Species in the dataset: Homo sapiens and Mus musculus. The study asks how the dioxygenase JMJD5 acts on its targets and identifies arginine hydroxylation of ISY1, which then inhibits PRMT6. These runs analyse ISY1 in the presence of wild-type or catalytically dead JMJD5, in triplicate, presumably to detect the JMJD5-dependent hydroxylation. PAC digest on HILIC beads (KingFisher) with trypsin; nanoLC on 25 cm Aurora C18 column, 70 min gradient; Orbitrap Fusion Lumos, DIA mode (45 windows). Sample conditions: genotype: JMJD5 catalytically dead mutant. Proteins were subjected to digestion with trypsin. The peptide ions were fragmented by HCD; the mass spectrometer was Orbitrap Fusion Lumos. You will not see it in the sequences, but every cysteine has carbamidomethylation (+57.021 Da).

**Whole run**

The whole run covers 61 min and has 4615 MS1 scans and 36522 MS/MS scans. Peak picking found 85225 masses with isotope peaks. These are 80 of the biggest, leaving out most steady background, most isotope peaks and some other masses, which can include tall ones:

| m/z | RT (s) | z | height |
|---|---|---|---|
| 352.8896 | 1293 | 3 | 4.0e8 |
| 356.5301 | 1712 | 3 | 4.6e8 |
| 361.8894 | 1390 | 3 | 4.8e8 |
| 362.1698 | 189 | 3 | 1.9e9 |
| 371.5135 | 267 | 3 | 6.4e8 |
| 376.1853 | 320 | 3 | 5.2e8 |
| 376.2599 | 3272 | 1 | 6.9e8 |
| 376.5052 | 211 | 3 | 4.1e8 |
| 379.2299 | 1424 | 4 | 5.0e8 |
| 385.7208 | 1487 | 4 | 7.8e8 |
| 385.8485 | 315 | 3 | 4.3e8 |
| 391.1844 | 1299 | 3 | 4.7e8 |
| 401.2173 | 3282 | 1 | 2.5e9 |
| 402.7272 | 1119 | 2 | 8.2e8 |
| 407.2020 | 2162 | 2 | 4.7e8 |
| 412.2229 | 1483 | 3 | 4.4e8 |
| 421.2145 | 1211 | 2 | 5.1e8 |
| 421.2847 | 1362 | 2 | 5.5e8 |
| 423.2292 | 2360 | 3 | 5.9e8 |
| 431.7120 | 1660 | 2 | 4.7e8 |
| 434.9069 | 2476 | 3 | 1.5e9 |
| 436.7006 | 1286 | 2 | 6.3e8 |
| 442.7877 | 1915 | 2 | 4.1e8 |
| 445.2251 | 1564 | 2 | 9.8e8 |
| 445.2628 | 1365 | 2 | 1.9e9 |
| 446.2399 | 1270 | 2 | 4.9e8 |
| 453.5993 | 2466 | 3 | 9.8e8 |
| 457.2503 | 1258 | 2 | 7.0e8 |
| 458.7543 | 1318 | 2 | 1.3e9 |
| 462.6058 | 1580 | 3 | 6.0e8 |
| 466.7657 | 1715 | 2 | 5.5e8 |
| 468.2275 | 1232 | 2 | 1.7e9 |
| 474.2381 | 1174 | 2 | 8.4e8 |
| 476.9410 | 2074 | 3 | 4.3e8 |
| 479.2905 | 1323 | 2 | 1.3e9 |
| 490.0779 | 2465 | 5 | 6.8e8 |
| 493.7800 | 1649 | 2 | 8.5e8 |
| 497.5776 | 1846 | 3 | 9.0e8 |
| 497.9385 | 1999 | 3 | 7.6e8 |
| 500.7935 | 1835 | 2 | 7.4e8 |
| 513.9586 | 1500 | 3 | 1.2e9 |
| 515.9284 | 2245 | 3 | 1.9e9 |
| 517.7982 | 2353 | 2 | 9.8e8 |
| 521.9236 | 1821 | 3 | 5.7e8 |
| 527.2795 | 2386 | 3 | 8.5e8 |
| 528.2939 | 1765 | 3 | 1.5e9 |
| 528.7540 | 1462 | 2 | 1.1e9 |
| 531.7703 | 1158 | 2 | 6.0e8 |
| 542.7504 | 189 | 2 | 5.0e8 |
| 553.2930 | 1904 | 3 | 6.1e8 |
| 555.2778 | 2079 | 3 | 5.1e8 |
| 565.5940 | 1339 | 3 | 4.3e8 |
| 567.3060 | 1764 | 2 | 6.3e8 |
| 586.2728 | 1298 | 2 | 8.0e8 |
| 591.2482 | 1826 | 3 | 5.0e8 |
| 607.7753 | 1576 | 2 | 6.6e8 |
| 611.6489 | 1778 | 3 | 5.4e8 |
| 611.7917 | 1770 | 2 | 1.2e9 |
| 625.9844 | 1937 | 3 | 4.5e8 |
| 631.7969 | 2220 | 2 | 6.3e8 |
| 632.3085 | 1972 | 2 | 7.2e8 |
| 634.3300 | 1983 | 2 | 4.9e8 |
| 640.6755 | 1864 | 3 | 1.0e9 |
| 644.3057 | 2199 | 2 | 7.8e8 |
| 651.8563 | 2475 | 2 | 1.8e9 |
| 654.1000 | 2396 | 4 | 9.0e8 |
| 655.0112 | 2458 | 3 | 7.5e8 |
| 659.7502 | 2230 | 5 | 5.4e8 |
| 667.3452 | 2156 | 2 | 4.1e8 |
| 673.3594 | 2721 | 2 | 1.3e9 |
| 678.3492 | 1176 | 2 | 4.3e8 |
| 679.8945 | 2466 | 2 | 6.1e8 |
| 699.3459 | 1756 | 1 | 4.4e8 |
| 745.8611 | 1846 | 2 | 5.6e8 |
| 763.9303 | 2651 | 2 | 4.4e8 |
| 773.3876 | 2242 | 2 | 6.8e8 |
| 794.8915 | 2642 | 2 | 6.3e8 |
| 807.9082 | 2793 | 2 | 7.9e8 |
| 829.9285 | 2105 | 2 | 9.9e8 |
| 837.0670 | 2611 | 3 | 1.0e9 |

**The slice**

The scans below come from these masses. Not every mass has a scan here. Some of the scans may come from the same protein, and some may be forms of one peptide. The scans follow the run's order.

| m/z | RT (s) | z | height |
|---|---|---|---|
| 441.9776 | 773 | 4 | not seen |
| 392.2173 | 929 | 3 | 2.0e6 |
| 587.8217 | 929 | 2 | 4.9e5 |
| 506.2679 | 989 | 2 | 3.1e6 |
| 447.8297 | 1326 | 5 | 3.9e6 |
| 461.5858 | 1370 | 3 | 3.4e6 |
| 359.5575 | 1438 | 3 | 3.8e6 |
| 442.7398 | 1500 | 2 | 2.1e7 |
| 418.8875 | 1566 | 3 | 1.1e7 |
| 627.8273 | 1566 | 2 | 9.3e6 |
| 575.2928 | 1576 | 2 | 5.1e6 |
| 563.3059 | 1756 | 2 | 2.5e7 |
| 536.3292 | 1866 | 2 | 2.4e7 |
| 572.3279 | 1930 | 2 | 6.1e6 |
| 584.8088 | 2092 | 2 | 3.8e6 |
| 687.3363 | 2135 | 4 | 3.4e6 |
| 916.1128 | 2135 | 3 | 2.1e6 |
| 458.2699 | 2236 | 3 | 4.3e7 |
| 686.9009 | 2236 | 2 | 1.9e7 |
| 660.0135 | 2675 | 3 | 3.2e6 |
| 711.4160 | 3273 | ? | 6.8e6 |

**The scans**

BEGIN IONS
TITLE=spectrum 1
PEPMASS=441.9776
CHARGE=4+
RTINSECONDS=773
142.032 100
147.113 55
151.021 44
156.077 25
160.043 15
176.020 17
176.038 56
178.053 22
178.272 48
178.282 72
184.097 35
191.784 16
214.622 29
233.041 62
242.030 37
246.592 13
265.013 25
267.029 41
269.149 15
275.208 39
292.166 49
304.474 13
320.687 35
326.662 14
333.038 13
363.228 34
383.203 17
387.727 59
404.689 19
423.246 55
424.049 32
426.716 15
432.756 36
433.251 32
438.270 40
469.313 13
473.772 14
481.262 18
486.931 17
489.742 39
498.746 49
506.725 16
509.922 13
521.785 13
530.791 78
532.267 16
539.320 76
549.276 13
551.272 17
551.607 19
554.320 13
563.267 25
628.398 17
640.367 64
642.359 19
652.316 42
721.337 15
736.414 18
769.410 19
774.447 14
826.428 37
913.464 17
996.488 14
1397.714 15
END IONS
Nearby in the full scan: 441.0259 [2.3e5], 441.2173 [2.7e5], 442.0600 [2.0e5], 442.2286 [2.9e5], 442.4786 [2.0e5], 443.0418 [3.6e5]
Peak identities: y1 +K (147.113), y2 +K (275.208), y3 +Y (438.270), y4 +T (539.320), y5 +T (640.367), y5^2 (320.687), y6 +E (769.410), y7 +G (826.428), y8 +S (913.464), y14^3 (532.267), y15^3 +G (551.272), b7^2 (383.203), b8^2 +S (426.716), b10 +SG (996.488), b10^2 (498.746), b11^2 +E (563.267), b10-18^2 (489.742), y15^3 iso1 (551.607)
Best candidate: IGHRSVDSSGETTYKK
Reliability: very strong
Source protein: Phosphatidylinositol 4-phosphate 5-kinase type-1 alpha (PIP5K1A, Q99755)

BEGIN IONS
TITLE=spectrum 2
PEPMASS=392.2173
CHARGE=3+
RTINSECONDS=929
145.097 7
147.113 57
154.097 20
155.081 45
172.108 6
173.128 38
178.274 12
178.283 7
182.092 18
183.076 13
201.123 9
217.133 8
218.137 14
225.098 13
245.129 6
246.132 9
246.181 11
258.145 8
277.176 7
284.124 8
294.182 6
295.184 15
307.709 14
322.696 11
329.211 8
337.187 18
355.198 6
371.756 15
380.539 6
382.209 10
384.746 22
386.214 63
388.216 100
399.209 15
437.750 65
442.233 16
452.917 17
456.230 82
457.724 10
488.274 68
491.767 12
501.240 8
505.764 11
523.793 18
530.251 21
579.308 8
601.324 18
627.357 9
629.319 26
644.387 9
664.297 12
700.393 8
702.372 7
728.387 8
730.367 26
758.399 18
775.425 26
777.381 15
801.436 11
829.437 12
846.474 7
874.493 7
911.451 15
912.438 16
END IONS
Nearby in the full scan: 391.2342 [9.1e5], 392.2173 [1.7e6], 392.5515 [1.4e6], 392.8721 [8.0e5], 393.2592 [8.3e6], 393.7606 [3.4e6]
Peak identities: y1 +K (147.113), y2 +V (246.181), y5 +RQN (644.387), y5^2 (322.696), y6 +M (775.425), y6^2 (388.216), y7 +V (874.493), y7^2 (437.750), y9^2 +AT (523.793), y5-17 (627.357), y6-17 (758.399), b2-18 (182.092), b2-17 (183.076), b3-17 (284.124), b4-18 (382.209), b7-18^2 (399.209), b8-18 (911.451), b8-17 (912.438), b8-18^2 (456.230), b9-18^2 (505.764), a2 (172.108), precursor-18^3 (386.214), internal TV-28 (173.128), internal TV (201.123), internal MRQN (530.251)
Best candidate: QATVMRQNVK
Reliability: very strong
Source protein: HEAT repeat-containing protein 5B (HEATR5B, Q9P2D3)

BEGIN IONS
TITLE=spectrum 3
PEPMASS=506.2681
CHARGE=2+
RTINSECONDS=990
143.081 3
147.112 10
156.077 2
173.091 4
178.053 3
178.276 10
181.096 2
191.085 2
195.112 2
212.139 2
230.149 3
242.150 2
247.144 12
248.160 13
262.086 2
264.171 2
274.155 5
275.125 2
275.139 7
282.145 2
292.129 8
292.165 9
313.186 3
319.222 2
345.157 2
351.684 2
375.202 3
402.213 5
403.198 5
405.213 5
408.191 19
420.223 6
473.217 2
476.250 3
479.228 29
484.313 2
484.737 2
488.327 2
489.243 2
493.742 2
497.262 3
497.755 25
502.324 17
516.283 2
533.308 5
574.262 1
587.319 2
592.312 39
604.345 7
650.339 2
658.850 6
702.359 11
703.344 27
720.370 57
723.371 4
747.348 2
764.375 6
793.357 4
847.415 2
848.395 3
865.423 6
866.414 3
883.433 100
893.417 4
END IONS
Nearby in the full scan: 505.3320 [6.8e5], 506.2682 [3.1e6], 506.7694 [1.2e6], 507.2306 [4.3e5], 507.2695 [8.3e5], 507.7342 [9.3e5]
Peak identities: y1 +K (147.112), y2 +T (248.160), y3 +C (408.191), y4 +A (479.228), y5 +L (592.312), y6 +Q (720.370), y7 +Y (883.433), b2 +KY (292.165), b3 +Q (420.223), b4 +L (533.308), b5 +A (604.345), b6 +C (764.375), b7 +T (865.423), y2-18 (230.149), y6-18 (702.359), y6-17 (703.344), y6-18^2 (351.684), y7-17 (866.414), b2-18 (274.155), b2-17 (275.139), b3-18 (402.213), b3-17 (403.198), b4-17 (516.283), b5-17 (587.319), b6-17 (747.348), b7-18 (847.415), b7-17 (848.395), a2 (264.171), precursor-18^2 (497.262), precursor-17^2 (497.755), internal QL (242.150), internal CT (262.086), internal YQ (292.129), internal QLA (313.186), internal LAC (345.157), internal YQL (405.213), internal QLAC (473.217), internal YQLA (476.250)
Best candidate: KYQLACTK
Reliability: very strong
Source protein: Transcription regulator protein BACH2 (BACH2, Q9BYV9)

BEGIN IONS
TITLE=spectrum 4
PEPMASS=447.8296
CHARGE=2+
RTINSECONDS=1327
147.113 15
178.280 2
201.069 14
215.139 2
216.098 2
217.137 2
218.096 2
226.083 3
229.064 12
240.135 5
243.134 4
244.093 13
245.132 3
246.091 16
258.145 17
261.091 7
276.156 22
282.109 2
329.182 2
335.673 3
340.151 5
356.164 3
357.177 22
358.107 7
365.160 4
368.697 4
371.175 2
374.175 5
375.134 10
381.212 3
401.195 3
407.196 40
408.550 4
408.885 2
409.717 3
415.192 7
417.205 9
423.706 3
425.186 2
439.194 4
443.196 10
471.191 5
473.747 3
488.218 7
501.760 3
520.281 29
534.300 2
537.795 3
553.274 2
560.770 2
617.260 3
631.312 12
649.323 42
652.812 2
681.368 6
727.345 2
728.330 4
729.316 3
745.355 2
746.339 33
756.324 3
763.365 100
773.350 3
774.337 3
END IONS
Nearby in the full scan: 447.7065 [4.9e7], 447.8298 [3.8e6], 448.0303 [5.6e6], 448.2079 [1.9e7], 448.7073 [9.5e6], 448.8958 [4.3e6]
Peak identities: no ion series assigned
Best candidate: no confident match

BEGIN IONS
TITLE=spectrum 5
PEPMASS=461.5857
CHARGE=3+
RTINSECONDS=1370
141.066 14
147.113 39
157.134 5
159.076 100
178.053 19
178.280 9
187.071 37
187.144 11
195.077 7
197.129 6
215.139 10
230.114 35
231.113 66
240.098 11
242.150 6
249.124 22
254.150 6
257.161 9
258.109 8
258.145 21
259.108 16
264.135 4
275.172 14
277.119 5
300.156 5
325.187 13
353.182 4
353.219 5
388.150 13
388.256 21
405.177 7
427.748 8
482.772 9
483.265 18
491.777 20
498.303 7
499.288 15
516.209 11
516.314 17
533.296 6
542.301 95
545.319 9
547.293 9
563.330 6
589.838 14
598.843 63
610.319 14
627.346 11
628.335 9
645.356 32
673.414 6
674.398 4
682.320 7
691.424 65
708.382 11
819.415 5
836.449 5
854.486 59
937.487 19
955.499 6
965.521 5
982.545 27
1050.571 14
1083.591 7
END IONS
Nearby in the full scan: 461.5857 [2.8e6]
Peak identities: y1 +K (147.113), y5 (691.424), y6 +Y (854.486), y6^2 (427.748), y7 +Q (982.545), y7^2 (491.777), y8 +T (1083.591), y8^2 (542.301), y9^2 +L (598.843), b2 +DA (187.071), b3 +L (300.156), y5-17 (674.398), y7-17 (965.521), y7-17^2 (483.265), y8-18^2 (533.296), y9-18^2 (589.838), a2 (159.076), internal LT-28 (187.144), internal LT-18 (197.129), internal LT (215.139), internal TQ (230.114), internal PRYK (545.319)
Best candidate: DALTQYPRYKK
Reliability: very strong
Source protein: Transcription regulator protein BACH2 (BACH2, Q9BYV9)

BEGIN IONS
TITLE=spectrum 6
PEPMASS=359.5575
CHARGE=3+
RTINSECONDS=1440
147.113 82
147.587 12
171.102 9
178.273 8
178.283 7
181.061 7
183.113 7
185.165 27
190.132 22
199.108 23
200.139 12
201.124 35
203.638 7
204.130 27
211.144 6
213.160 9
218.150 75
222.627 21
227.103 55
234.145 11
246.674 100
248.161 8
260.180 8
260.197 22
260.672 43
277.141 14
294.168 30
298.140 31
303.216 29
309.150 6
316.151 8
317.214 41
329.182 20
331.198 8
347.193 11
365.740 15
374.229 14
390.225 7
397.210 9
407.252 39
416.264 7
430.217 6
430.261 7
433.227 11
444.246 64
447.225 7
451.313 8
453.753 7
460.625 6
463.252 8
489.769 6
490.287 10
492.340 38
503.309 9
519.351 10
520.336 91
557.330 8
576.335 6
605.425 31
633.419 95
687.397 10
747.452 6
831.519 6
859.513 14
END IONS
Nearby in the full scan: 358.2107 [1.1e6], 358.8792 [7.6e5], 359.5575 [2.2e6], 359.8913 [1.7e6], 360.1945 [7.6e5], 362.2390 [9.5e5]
Peak identities: y1 +K (147.113), y2 +A (218.150), y3 +E (347.193), y4 +P (444.246), y4^2 (222.627), y5 +L (557.330), b2 +HR (294.168), b2^2 (147.587), b3 +L (407.252), b3^2 (204.130), b4 +I (520.336), b4^2 (260.672), b5 +L (633.419), b5^2 (317.214), b6^2 +P (365.740), b7 +E (859.513), b7^2 (430.261), y2-18 (200.139), y2-17 (201.124), y3-18 (329.182), b2-17 (277.141), b3-17 (390.225), b4-17 (503.309), a4 (492.340), a5 (605.425), a7 (831.519), internal PE-28 (199.108), internal LP (211.144), internal PE (227.103), internal PEA (298.140)
Best candidate: HRLILPEAK
Reliability: very strong
Source protein: Obscurin-like protein 1 (OBSL1, O75147)

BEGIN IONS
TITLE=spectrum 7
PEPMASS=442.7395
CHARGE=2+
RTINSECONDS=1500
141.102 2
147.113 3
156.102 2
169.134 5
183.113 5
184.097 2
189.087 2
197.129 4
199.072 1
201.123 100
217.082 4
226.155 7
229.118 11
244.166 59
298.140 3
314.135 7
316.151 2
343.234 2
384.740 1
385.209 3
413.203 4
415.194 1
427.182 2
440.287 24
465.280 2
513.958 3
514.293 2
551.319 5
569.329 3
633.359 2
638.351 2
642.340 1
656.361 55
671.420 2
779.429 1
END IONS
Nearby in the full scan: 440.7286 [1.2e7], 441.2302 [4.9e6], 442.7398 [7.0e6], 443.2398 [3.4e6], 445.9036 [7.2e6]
Peak identities: y1 +K (147.113), y2 +P (244.166), y3 +V (343.234), y4 +P (440.287), y5 +E (569.329), y6 +S (656.361), b2 +DL (229.118), b3 +S (316.151), y2-18 (226.155), y5-18 (551.319), y6-18 (638.351), b3-18 (298.140), b4-18 (427.182), a2 (201.123), internal PV-28 (169.134), internal SE-28 (189.087), internal PV (197.129), internal SE-18 (199.072), internal SE (217.082), internal SEP (314.135), internal SEPV (413.203)
Best candidate: DLSEPVPK
Reliability: very strong
Source protein: Transcription regulator protein BACH2 (BACH2, Q9BYV9)

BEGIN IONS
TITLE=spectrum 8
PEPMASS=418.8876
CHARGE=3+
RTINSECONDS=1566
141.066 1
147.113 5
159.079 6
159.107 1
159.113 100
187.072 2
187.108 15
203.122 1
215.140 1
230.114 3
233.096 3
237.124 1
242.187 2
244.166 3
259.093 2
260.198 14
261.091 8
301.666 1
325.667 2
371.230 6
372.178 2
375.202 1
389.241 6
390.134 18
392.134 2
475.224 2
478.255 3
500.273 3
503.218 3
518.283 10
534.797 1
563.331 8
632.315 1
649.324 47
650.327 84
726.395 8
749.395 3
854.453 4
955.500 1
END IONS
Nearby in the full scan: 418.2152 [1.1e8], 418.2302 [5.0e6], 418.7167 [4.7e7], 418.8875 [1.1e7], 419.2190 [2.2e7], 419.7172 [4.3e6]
Compared with scan 5, this peptide measures about 128.09 Da lighter. Shared peaks include that scan's b2 and y1. Shifted by that mass, divided by the ion's charge: that scan's y5 to 563.331 (y4 here), y6 to 726.395 (y5 here), y7 to 854.453 (y6 here), y8 to 955.500 (y7 here), y8^2 to 478.255 (y7^2 here).
Peak identities: y1 +K (147.113), y4 +PRY (563.331), y5 +Y (726.395), y6 +Q (854.453), y7 +T (955.500), y7^2 (478.255), y8^2 +L (534.797), b2 +DA (187.072), a2 (159.079)
Best candidate: DALTQYPRYK
Reliability: strong
Source protein: Transcription regulator protein BACH2 (BACH2, Q9BYV9)

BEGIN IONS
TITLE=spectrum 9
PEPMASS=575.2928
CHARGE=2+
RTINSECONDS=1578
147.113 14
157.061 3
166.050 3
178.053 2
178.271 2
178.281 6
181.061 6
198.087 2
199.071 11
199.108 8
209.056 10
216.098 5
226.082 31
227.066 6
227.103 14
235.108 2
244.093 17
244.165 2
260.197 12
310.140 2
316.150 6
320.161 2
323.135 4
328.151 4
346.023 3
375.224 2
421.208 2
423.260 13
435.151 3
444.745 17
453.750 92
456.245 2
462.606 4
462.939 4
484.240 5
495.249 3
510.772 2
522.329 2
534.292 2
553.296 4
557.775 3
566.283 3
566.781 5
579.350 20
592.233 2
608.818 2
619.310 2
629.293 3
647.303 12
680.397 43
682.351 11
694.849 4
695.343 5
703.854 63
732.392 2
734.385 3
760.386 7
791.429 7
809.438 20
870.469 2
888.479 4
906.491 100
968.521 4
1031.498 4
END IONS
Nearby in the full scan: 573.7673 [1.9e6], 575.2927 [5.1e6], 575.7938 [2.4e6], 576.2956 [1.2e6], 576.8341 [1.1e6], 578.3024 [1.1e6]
Peak identities: y1 +K (147.113), y2 +I (260.197), y3 +Y (423.260), y4 +V (522.329), y5 +G (579.350), y6 +T (680.397), y7 +E (809.438), y8 +P (906.491), y8^2 (453.750), y9^2 +N (510.772), b2 +EN (244.093), y7-18 (791.429), y8-18 (888.479), y8-18^2 (444.745), b2-18 (226.082), b2-17 (227.066), b3-18 (323.135), a2 (216.098), precursor-18^2 (566.283), precursor-17^2 (566.781), internal PE-28 (199.108), internal PE (227.103), internal PET-18 (310.140), internal GVY (320.161), internal PET (328.151), internal TGVY (421.208), internal PETGV (484.240), internal PETGVY (647.303)
Best candidate: ENPETGVYIK
Reliability: very strong
Source protein: Kinesin-like protein KIF3C (KIF3C, O14782)

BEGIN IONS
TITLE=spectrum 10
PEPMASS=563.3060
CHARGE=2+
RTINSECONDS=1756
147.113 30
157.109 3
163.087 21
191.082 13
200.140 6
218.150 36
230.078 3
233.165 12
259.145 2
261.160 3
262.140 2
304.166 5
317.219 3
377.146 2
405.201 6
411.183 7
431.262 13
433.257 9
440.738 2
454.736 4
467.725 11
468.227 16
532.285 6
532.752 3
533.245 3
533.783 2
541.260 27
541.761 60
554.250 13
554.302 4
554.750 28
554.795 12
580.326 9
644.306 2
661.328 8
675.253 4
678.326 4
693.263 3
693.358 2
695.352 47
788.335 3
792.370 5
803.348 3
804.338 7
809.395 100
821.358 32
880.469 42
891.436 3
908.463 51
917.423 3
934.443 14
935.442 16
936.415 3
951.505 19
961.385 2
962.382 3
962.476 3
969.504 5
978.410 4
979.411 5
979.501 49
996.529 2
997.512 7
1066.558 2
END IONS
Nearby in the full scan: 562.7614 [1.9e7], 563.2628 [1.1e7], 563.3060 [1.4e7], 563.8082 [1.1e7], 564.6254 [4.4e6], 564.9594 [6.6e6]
Peak identities: y1 +K (147.113), y2 +A (218.150), y3 +V (317.219), y4 +N (431.262), y6 +FD (693.358), y8 +YI (969.504), b3 +RYI (433.257), b4 +F (580.326), b5 +D (695.352), b6 +N (809.395), b6^2 (405.201), b7 +V (908.463), b7^2 (454.736), b8 +A (979.501), y2-18 (200.140), b5-17 (678.326), b6-17 (792.370), b7-17 (891.436), b8-17 (962.476), a7 (880.469), a8 (951.505), precursor-18^2 (554.302), precursor-17^2 (554.795), internal DN (230.078), internal IF-28 (233.165), internal IF (261.160), internal FDN (377.146)
Best candidate: RYIFDNVAK
Reliability: very strong
Source protein: Reticulocalbin-1 (RCN1, Q15293)

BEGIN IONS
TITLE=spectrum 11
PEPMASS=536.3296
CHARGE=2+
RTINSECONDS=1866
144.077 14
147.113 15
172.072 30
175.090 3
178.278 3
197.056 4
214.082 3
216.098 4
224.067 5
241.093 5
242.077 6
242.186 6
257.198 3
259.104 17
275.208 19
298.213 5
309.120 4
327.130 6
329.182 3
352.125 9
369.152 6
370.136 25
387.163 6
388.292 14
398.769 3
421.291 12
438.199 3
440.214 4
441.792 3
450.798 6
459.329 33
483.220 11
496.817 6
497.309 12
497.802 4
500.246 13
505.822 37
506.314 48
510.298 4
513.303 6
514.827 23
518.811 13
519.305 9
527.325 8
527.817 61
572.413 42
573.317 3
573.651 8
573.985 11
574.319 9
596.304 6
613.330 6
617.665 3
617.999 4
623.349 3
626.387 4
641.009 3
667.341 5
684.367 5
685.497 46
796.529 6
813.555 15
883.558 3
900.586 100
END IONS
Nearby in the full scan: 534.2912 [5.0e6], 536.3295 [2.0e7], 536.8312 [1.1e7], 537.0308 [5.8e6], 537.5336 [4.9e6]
Peak identities: y1 +K (147.113), y2 +K (275.208), y3 +L (388.292), y4 +A (459.329), y5 +L (572.413), y6 +L (685.497), y7 +Q (813.555), y8 +S (900.586), y8^2 (450.798), b1 +[+43.0058]-Q (172.072), b2 +S (259.104), b3 +Q (387.163), b4 +L (500.246), b5 +L (613.330), b6 +A (684.367), y2-18 (257.198), y7-17 (796.529), y7-17^2 (398.769), y8-17 (883.558), y8-18^2 (441.792), b2-18 (241.093), b2-17 (242.077), b3-18 (369.152), b3-17 (370.136), b4-17 (483.220), b5-17 (596.304), b6-17 (667.341), a1 (144.077), precursor-18^2 (527.325), precursor-17^2 (527.817), internal SQ (216.098), internal LK (242.186), internal LLA (298.213), internal SQL (329.182)
Best candidate: [+43.0058]-QSQLLALKK
Reliability: strong
Source protein: CDK5 regulatory subunit-associated protein 3 (CDK5RAP3, Q96JB5)

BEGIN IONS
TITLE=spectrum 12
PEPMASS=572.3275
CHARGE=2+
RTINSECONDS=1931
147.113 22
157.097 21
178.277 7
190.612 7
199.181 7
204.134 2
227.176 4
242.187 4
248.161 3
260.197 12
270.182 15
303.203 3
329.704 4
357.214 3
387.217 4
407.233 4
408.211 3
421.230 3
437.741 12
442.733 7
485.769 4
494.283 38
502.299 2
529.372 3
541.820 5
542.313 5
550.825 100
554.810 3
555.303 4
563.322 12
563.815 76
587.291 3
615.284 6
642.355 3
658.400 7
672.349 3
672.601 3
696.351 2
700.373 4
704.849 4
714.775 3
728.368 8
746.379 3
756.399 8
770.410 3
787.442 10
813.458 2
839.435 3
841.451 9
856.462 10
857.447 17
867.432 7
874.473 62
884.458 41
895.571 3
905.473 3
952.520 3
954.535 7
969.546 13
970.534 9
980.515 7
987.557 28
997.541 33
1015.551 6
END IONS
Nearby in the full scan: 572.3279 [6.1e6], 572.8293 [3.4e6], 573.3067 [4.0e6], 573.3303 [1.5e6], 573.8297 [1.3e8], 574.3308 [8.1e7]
Peak identities: y1 +K (147.113), y2 +L (260.197), y4 +NQ (502.299), y5 +R (658.400), y5^2 (329.704), y6 +E (787.442), y7 +S (874.473), y7^2 (437.741), y8 +L (987.557), y8^2 (494.283), b1 +[+43.0058]-L (157.097), b2 +L (270.182), b3 +S (357.214), b5 +ER (642.355), b6 +N (756.399), b7 +Q (884.458), b7^2 (442.733), b8 +L (997.541), y6-17 (770.410), y7-18 (856.462), y7-17 (857.447), y8-18 (969.546), y8-17 (970.534), y8-17^2 (485.769), b7-17 (867.432), b8-17 (980.515), a2 (242.187), precursor-18^2 (563.322), precursor-17^2 (563.815)
Best candidate: [+43.0058]-LLSERNQLK
Reliability: strong
Source protein: Transcription regulator protein BACH2 (BACH2, Q9BYV9)

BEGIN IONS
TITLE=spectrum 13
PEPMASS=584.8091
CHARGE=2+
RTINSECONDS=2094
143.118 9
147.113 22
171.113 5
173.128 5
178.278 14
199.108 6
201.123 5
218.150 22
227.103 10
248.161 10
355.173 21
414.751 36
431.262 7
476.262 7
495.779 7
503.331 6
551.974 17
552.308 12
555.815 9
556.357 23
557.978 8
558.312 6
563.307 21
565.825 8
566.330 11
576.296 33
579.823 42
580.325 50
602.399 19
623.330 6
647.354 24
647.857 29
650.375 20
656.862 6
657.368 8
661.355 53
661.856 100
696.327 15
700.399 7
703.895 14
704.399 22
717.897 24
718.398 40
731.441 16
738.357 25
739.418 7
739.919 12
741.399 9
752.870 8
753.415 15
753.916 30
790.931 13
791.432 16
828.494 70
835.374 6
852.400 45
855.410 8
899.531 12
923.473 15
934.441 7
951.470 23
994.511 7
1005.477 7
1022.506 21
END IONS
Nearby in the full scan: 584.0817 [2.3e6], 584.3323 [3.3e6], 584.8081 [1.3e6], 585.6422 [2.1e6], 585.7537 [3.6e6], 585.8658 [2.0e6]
Peak identities: y1 +K (147.113), y2 +A (218.150), y4 +NV (431.262), b3 +[+43.0058]-RYI (476.262), b4 +F (623.330), b5 +D (738.357), b6 +N (852.400), b7 +V (951.470), b8 +A (1022.506), y2-17 (201.123), b6-17 (835.374), b7-17 (934.441), b8-17 (1005.477), a7 (923.473), a8 (994.511), precursor-17^2 (576.296)
Best candidate: [+43.0058]-RYIFDNVAK
Reliability: weak
Source protein: Reticulocalbin-1 (RCN1, Q15293), if the peptide is right

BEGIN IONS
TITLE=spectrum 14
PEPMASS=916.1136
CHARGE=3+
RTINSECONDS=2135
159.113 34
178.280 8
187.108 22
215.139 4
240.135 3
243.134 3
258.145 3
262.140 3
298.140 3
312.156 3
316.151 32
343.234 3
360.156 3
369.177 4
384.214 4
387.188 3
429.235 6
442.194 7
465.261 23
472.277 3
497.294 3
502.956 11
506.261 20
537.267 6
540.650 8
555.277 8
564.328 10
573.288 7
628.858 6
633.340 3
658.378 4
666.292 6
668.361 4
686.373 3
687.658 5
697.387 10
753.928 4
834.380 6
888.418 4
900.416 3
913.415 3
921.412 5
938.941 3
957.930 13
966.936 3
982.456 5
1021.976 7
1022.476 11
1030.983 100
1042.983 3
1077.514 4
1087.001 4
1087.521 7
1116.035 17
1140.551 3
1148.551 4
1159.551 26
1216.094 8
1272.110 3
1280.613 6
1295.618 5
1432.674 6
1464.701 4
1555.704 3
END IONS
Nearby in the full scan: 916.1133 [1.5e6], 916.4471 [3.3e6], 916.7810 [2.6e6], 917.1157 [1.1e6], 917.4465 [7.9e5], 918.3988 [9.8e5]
Peak identities: y2 +DK (262.140), y4 +PF (506.261), y5 +C (666.292), y7 +PA (834.380), y8 +S (921.412), y9 +R (1077.514), y10 +A (1148.551), y11 +F (1295.618), y12 +H (1432.674), y15^2 +SQQ (888.418), y16^2 +T (938.941), y17^2 +S (982.456), y18^2 +P (1030.983), y19^2 +L (1087.521), y20^2 +G (1116.035), y21^2 +S (1159.551), y22^2 +L (1216.094), y23^2 +E (1280.613), b2 +SV (187.108), b3 +E (316.151), b4 +L (429.235), b6 +SG (573.288), b7 +L (686.373), y18-18^2 (1021.976), y18-17^2 (1022.476), y23-17^2 (1272.110), b3-18 (298.140), b6-18 (555.277), b7-18 (668.361), a2 (159.113), a7 (658.378), internal EL-28 (215.139), internal LSG-18 (240.135), internal EL (243.134), internal LSG (258.145), internal PFD (360.156), internal ELSG (387.188)
Best candidate: SVELSGLPSTSQQHFARSPACPFDK
Reliability: very strong
Source protein: Transcription regulator protein BACH2 (BACH2, Q9BYV9)

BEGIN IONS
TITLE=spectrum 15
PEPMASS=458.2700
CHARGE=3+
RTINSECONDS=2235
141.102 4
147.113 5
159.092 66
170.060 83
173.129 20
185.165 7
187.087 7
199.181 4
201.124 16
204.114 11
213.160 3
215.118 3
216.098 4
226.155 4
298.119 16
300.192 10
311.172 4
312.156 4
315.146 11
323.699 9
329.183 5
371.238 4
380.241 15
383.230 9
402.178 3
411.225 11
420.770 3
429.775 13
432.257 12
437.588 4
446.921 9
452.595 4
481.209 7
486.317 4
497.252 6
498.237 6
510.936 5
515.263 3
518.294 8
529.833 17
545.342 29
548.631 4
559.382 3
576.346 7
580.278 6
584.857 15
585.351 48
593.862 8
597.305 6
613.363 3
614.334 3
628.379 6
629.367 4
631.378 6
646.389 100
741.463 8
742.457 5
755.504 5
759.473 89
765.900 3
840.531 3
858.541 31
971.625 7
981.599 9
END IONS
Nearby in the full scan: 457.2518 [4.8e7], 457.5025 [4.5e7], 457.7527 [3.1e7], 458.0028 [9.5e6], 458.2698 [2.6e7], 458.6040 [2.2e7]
Peak identities: y1 +K (147.113), y3 +RE (432.257), y4 +I (545.342), y5 +T (646.389), y5^2 (323.699), y6 +L (759.473), y6^2 (380.241), y7 +V (858.541), y7^2 (429.775), y8 +L (971.625), y8^2 (486.317), y9^2 +S (529.833), y10^2 +Q (593.862), b2 +WQ (315.146), b3 +S (402.178), b4 +L (515.263), b5 +V (614.334), y5-18 (628.379), y5-17 (629.367), y6-18 (741.463), y6-18^2 (371.238), y7-18 (840.531), y7-18^2 (420.770), y10-18^2 (584.857), y10-17^2 (585.351), b2-17 (298.119), b4-18 (497.252), b4-17 (498.237), b5-17 (597.305), precursor-17^3 (452.595), internal SL-28 (173.129), internal LV-28 (185.165), internal SL (201.124), internal LV (213.160), internal QS (216.098), internal SLV (300.192), internal QSL-18 (311.172), internal QSL (329.183), Imm-W (159.092)
Best candidate: WQSLVLTIREK
Reliability: very strong
Source protein: CDK5 regulatory subunit-associated protein 3 (CDK5RAP3, Q96JB5)

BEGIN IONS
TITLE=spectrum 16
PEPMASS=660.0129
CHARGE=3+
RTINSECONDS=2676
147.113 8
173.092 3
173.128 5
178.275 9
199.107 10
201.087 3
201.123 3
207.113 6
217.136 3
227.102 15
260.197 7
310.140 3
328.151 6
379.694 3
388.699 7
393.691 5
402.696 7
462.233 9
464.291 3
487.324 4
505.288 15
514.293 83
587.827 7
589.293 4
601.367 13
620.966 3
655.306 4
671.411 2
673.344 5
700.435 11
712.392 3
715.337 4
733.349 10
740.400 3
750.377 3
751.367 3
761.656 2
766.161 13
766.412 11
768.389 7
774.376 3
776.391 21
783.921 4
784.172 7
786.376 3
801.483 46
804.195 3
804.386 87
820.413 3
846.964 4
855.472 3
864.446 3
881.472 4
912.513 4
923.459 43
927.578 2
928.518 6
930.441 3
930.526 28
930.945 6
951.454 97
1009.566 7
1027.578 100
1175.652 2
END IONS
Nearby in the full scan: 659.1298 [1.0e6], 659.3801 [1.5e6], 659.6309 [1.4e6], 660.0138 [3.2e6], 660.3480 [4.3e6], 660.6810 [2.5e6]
Peak identities: y1 +K (147.113), y2 +L (260.197), y4 +NL (487.324), y5 +N (601.367), y6 +V (700.435), y7 +T (801.483), y8 +E (930.526), y9 +P (1027.578), y9^2 (514.293), y10^2 +F (587.827), b5 (589.293), b7 +GS (733.349), b8 +A (804.386), b8^2 (402.696), b9 +F (951.454), y8-18 (912.513), y9-18 (1009.566), y9-18^2 (505.288), b7-18 (715.337), b8-18 (786.376), b8-18^2 (393.691), a8 (776.391), a9 (923.459), internal TV-28 (173.128), internal PE-28 (199.107), internal TV (201.123), internal PE (227.102), internal PET-18 (310.140), internal PET (328.151), internal PETVNN (655.306)
Best candidate: MGRMLGSAFPETVNNLLK
Reliability: very strong
Source protein: HEAT repeat-containing protein 5B (HEATR5B, Q9P2D3)

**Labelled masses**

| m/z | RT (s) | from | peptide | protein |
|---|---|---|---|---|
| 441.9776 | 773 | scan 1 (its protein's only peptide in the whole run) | IGHRSVDSSGETTYKK | PIP5K1A (rests on one peptide) |
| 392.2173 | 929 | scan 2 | QATVMRQNVK | HEATR5B |
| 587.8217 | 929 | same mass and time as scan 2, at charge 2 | QATVMRQNVK | HEATR5B |
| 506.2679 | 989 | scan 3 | KYQLACTK | BACH2 |
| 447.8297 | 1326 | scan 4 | unknown | - |
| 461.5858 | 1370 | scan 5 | DALTQYPRYKK | BACH2 |
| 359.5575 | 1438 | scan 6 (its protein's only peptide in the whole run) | HRLILPEAK | OBSL1 (rests on one peptide) |
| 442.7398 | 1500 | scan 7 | DLSEPVPK | BACH2 |
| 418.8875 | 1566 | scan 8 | DALTQYPRYK | BACH2 |
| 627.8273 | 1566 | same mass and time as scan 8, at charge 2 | DALTQYPRYK | BACH2 |
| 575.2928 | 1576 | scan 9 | ENPETGVYIK | KIF3C |
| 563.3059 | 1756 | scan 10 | RYIFDNVAK | RCN1 |
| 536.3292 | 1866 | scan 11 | [+43.0058]-QSQLLALKK | CDK5RAP3 |
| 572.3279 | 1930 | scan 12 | [+43.0058]-LLSERNQLK | BACH2 |
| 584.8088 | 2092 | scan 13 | [+43.0058]-RYIFDNVAK (only a guess) | RCN1, if the peptide is right |
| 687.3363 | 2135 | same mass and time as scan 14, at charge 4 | SVELSGLPSTSQQHFARSPACPFDK | BACH2 |
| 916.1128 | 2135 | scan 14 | SVELSGLPSTSQQHFARSPACPFDK | BACH2 |
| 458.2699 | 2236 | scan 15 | WQSLVLTIREK | CDK5RAP3 |
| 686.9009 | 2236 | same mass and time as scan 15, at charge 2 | WQSLVLTIREK | CDK5RAP3 |
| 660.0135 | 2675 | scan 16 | MGRMLGSAFPETVNNLLK | HEATR5B |
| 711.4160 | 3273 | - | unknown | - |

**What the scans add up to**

- Scans 2 and 16: 2 peptides of HEAT repeat-containing protein 5B (HEATR5B, Q9P2D3). These scans cover residues 126-143 and 254-263 of its 2071 residues.
- Scans 3, 5, 7, 8, 12 and 14: 6 peptides of Transcription regulator protein BACH2 (BACH2, Q9BYV9). These scans cover residues 223-240, 350-374, 457-464 and 688-696 of its 841 residues.
- Scans 11 and 15: 2 peptides of CDK5 regulatory subunit-associated protein 3 (CDK5RAP3, Q96JB5). These scans cover residues 30-40 and 443-451 of its 506 residues.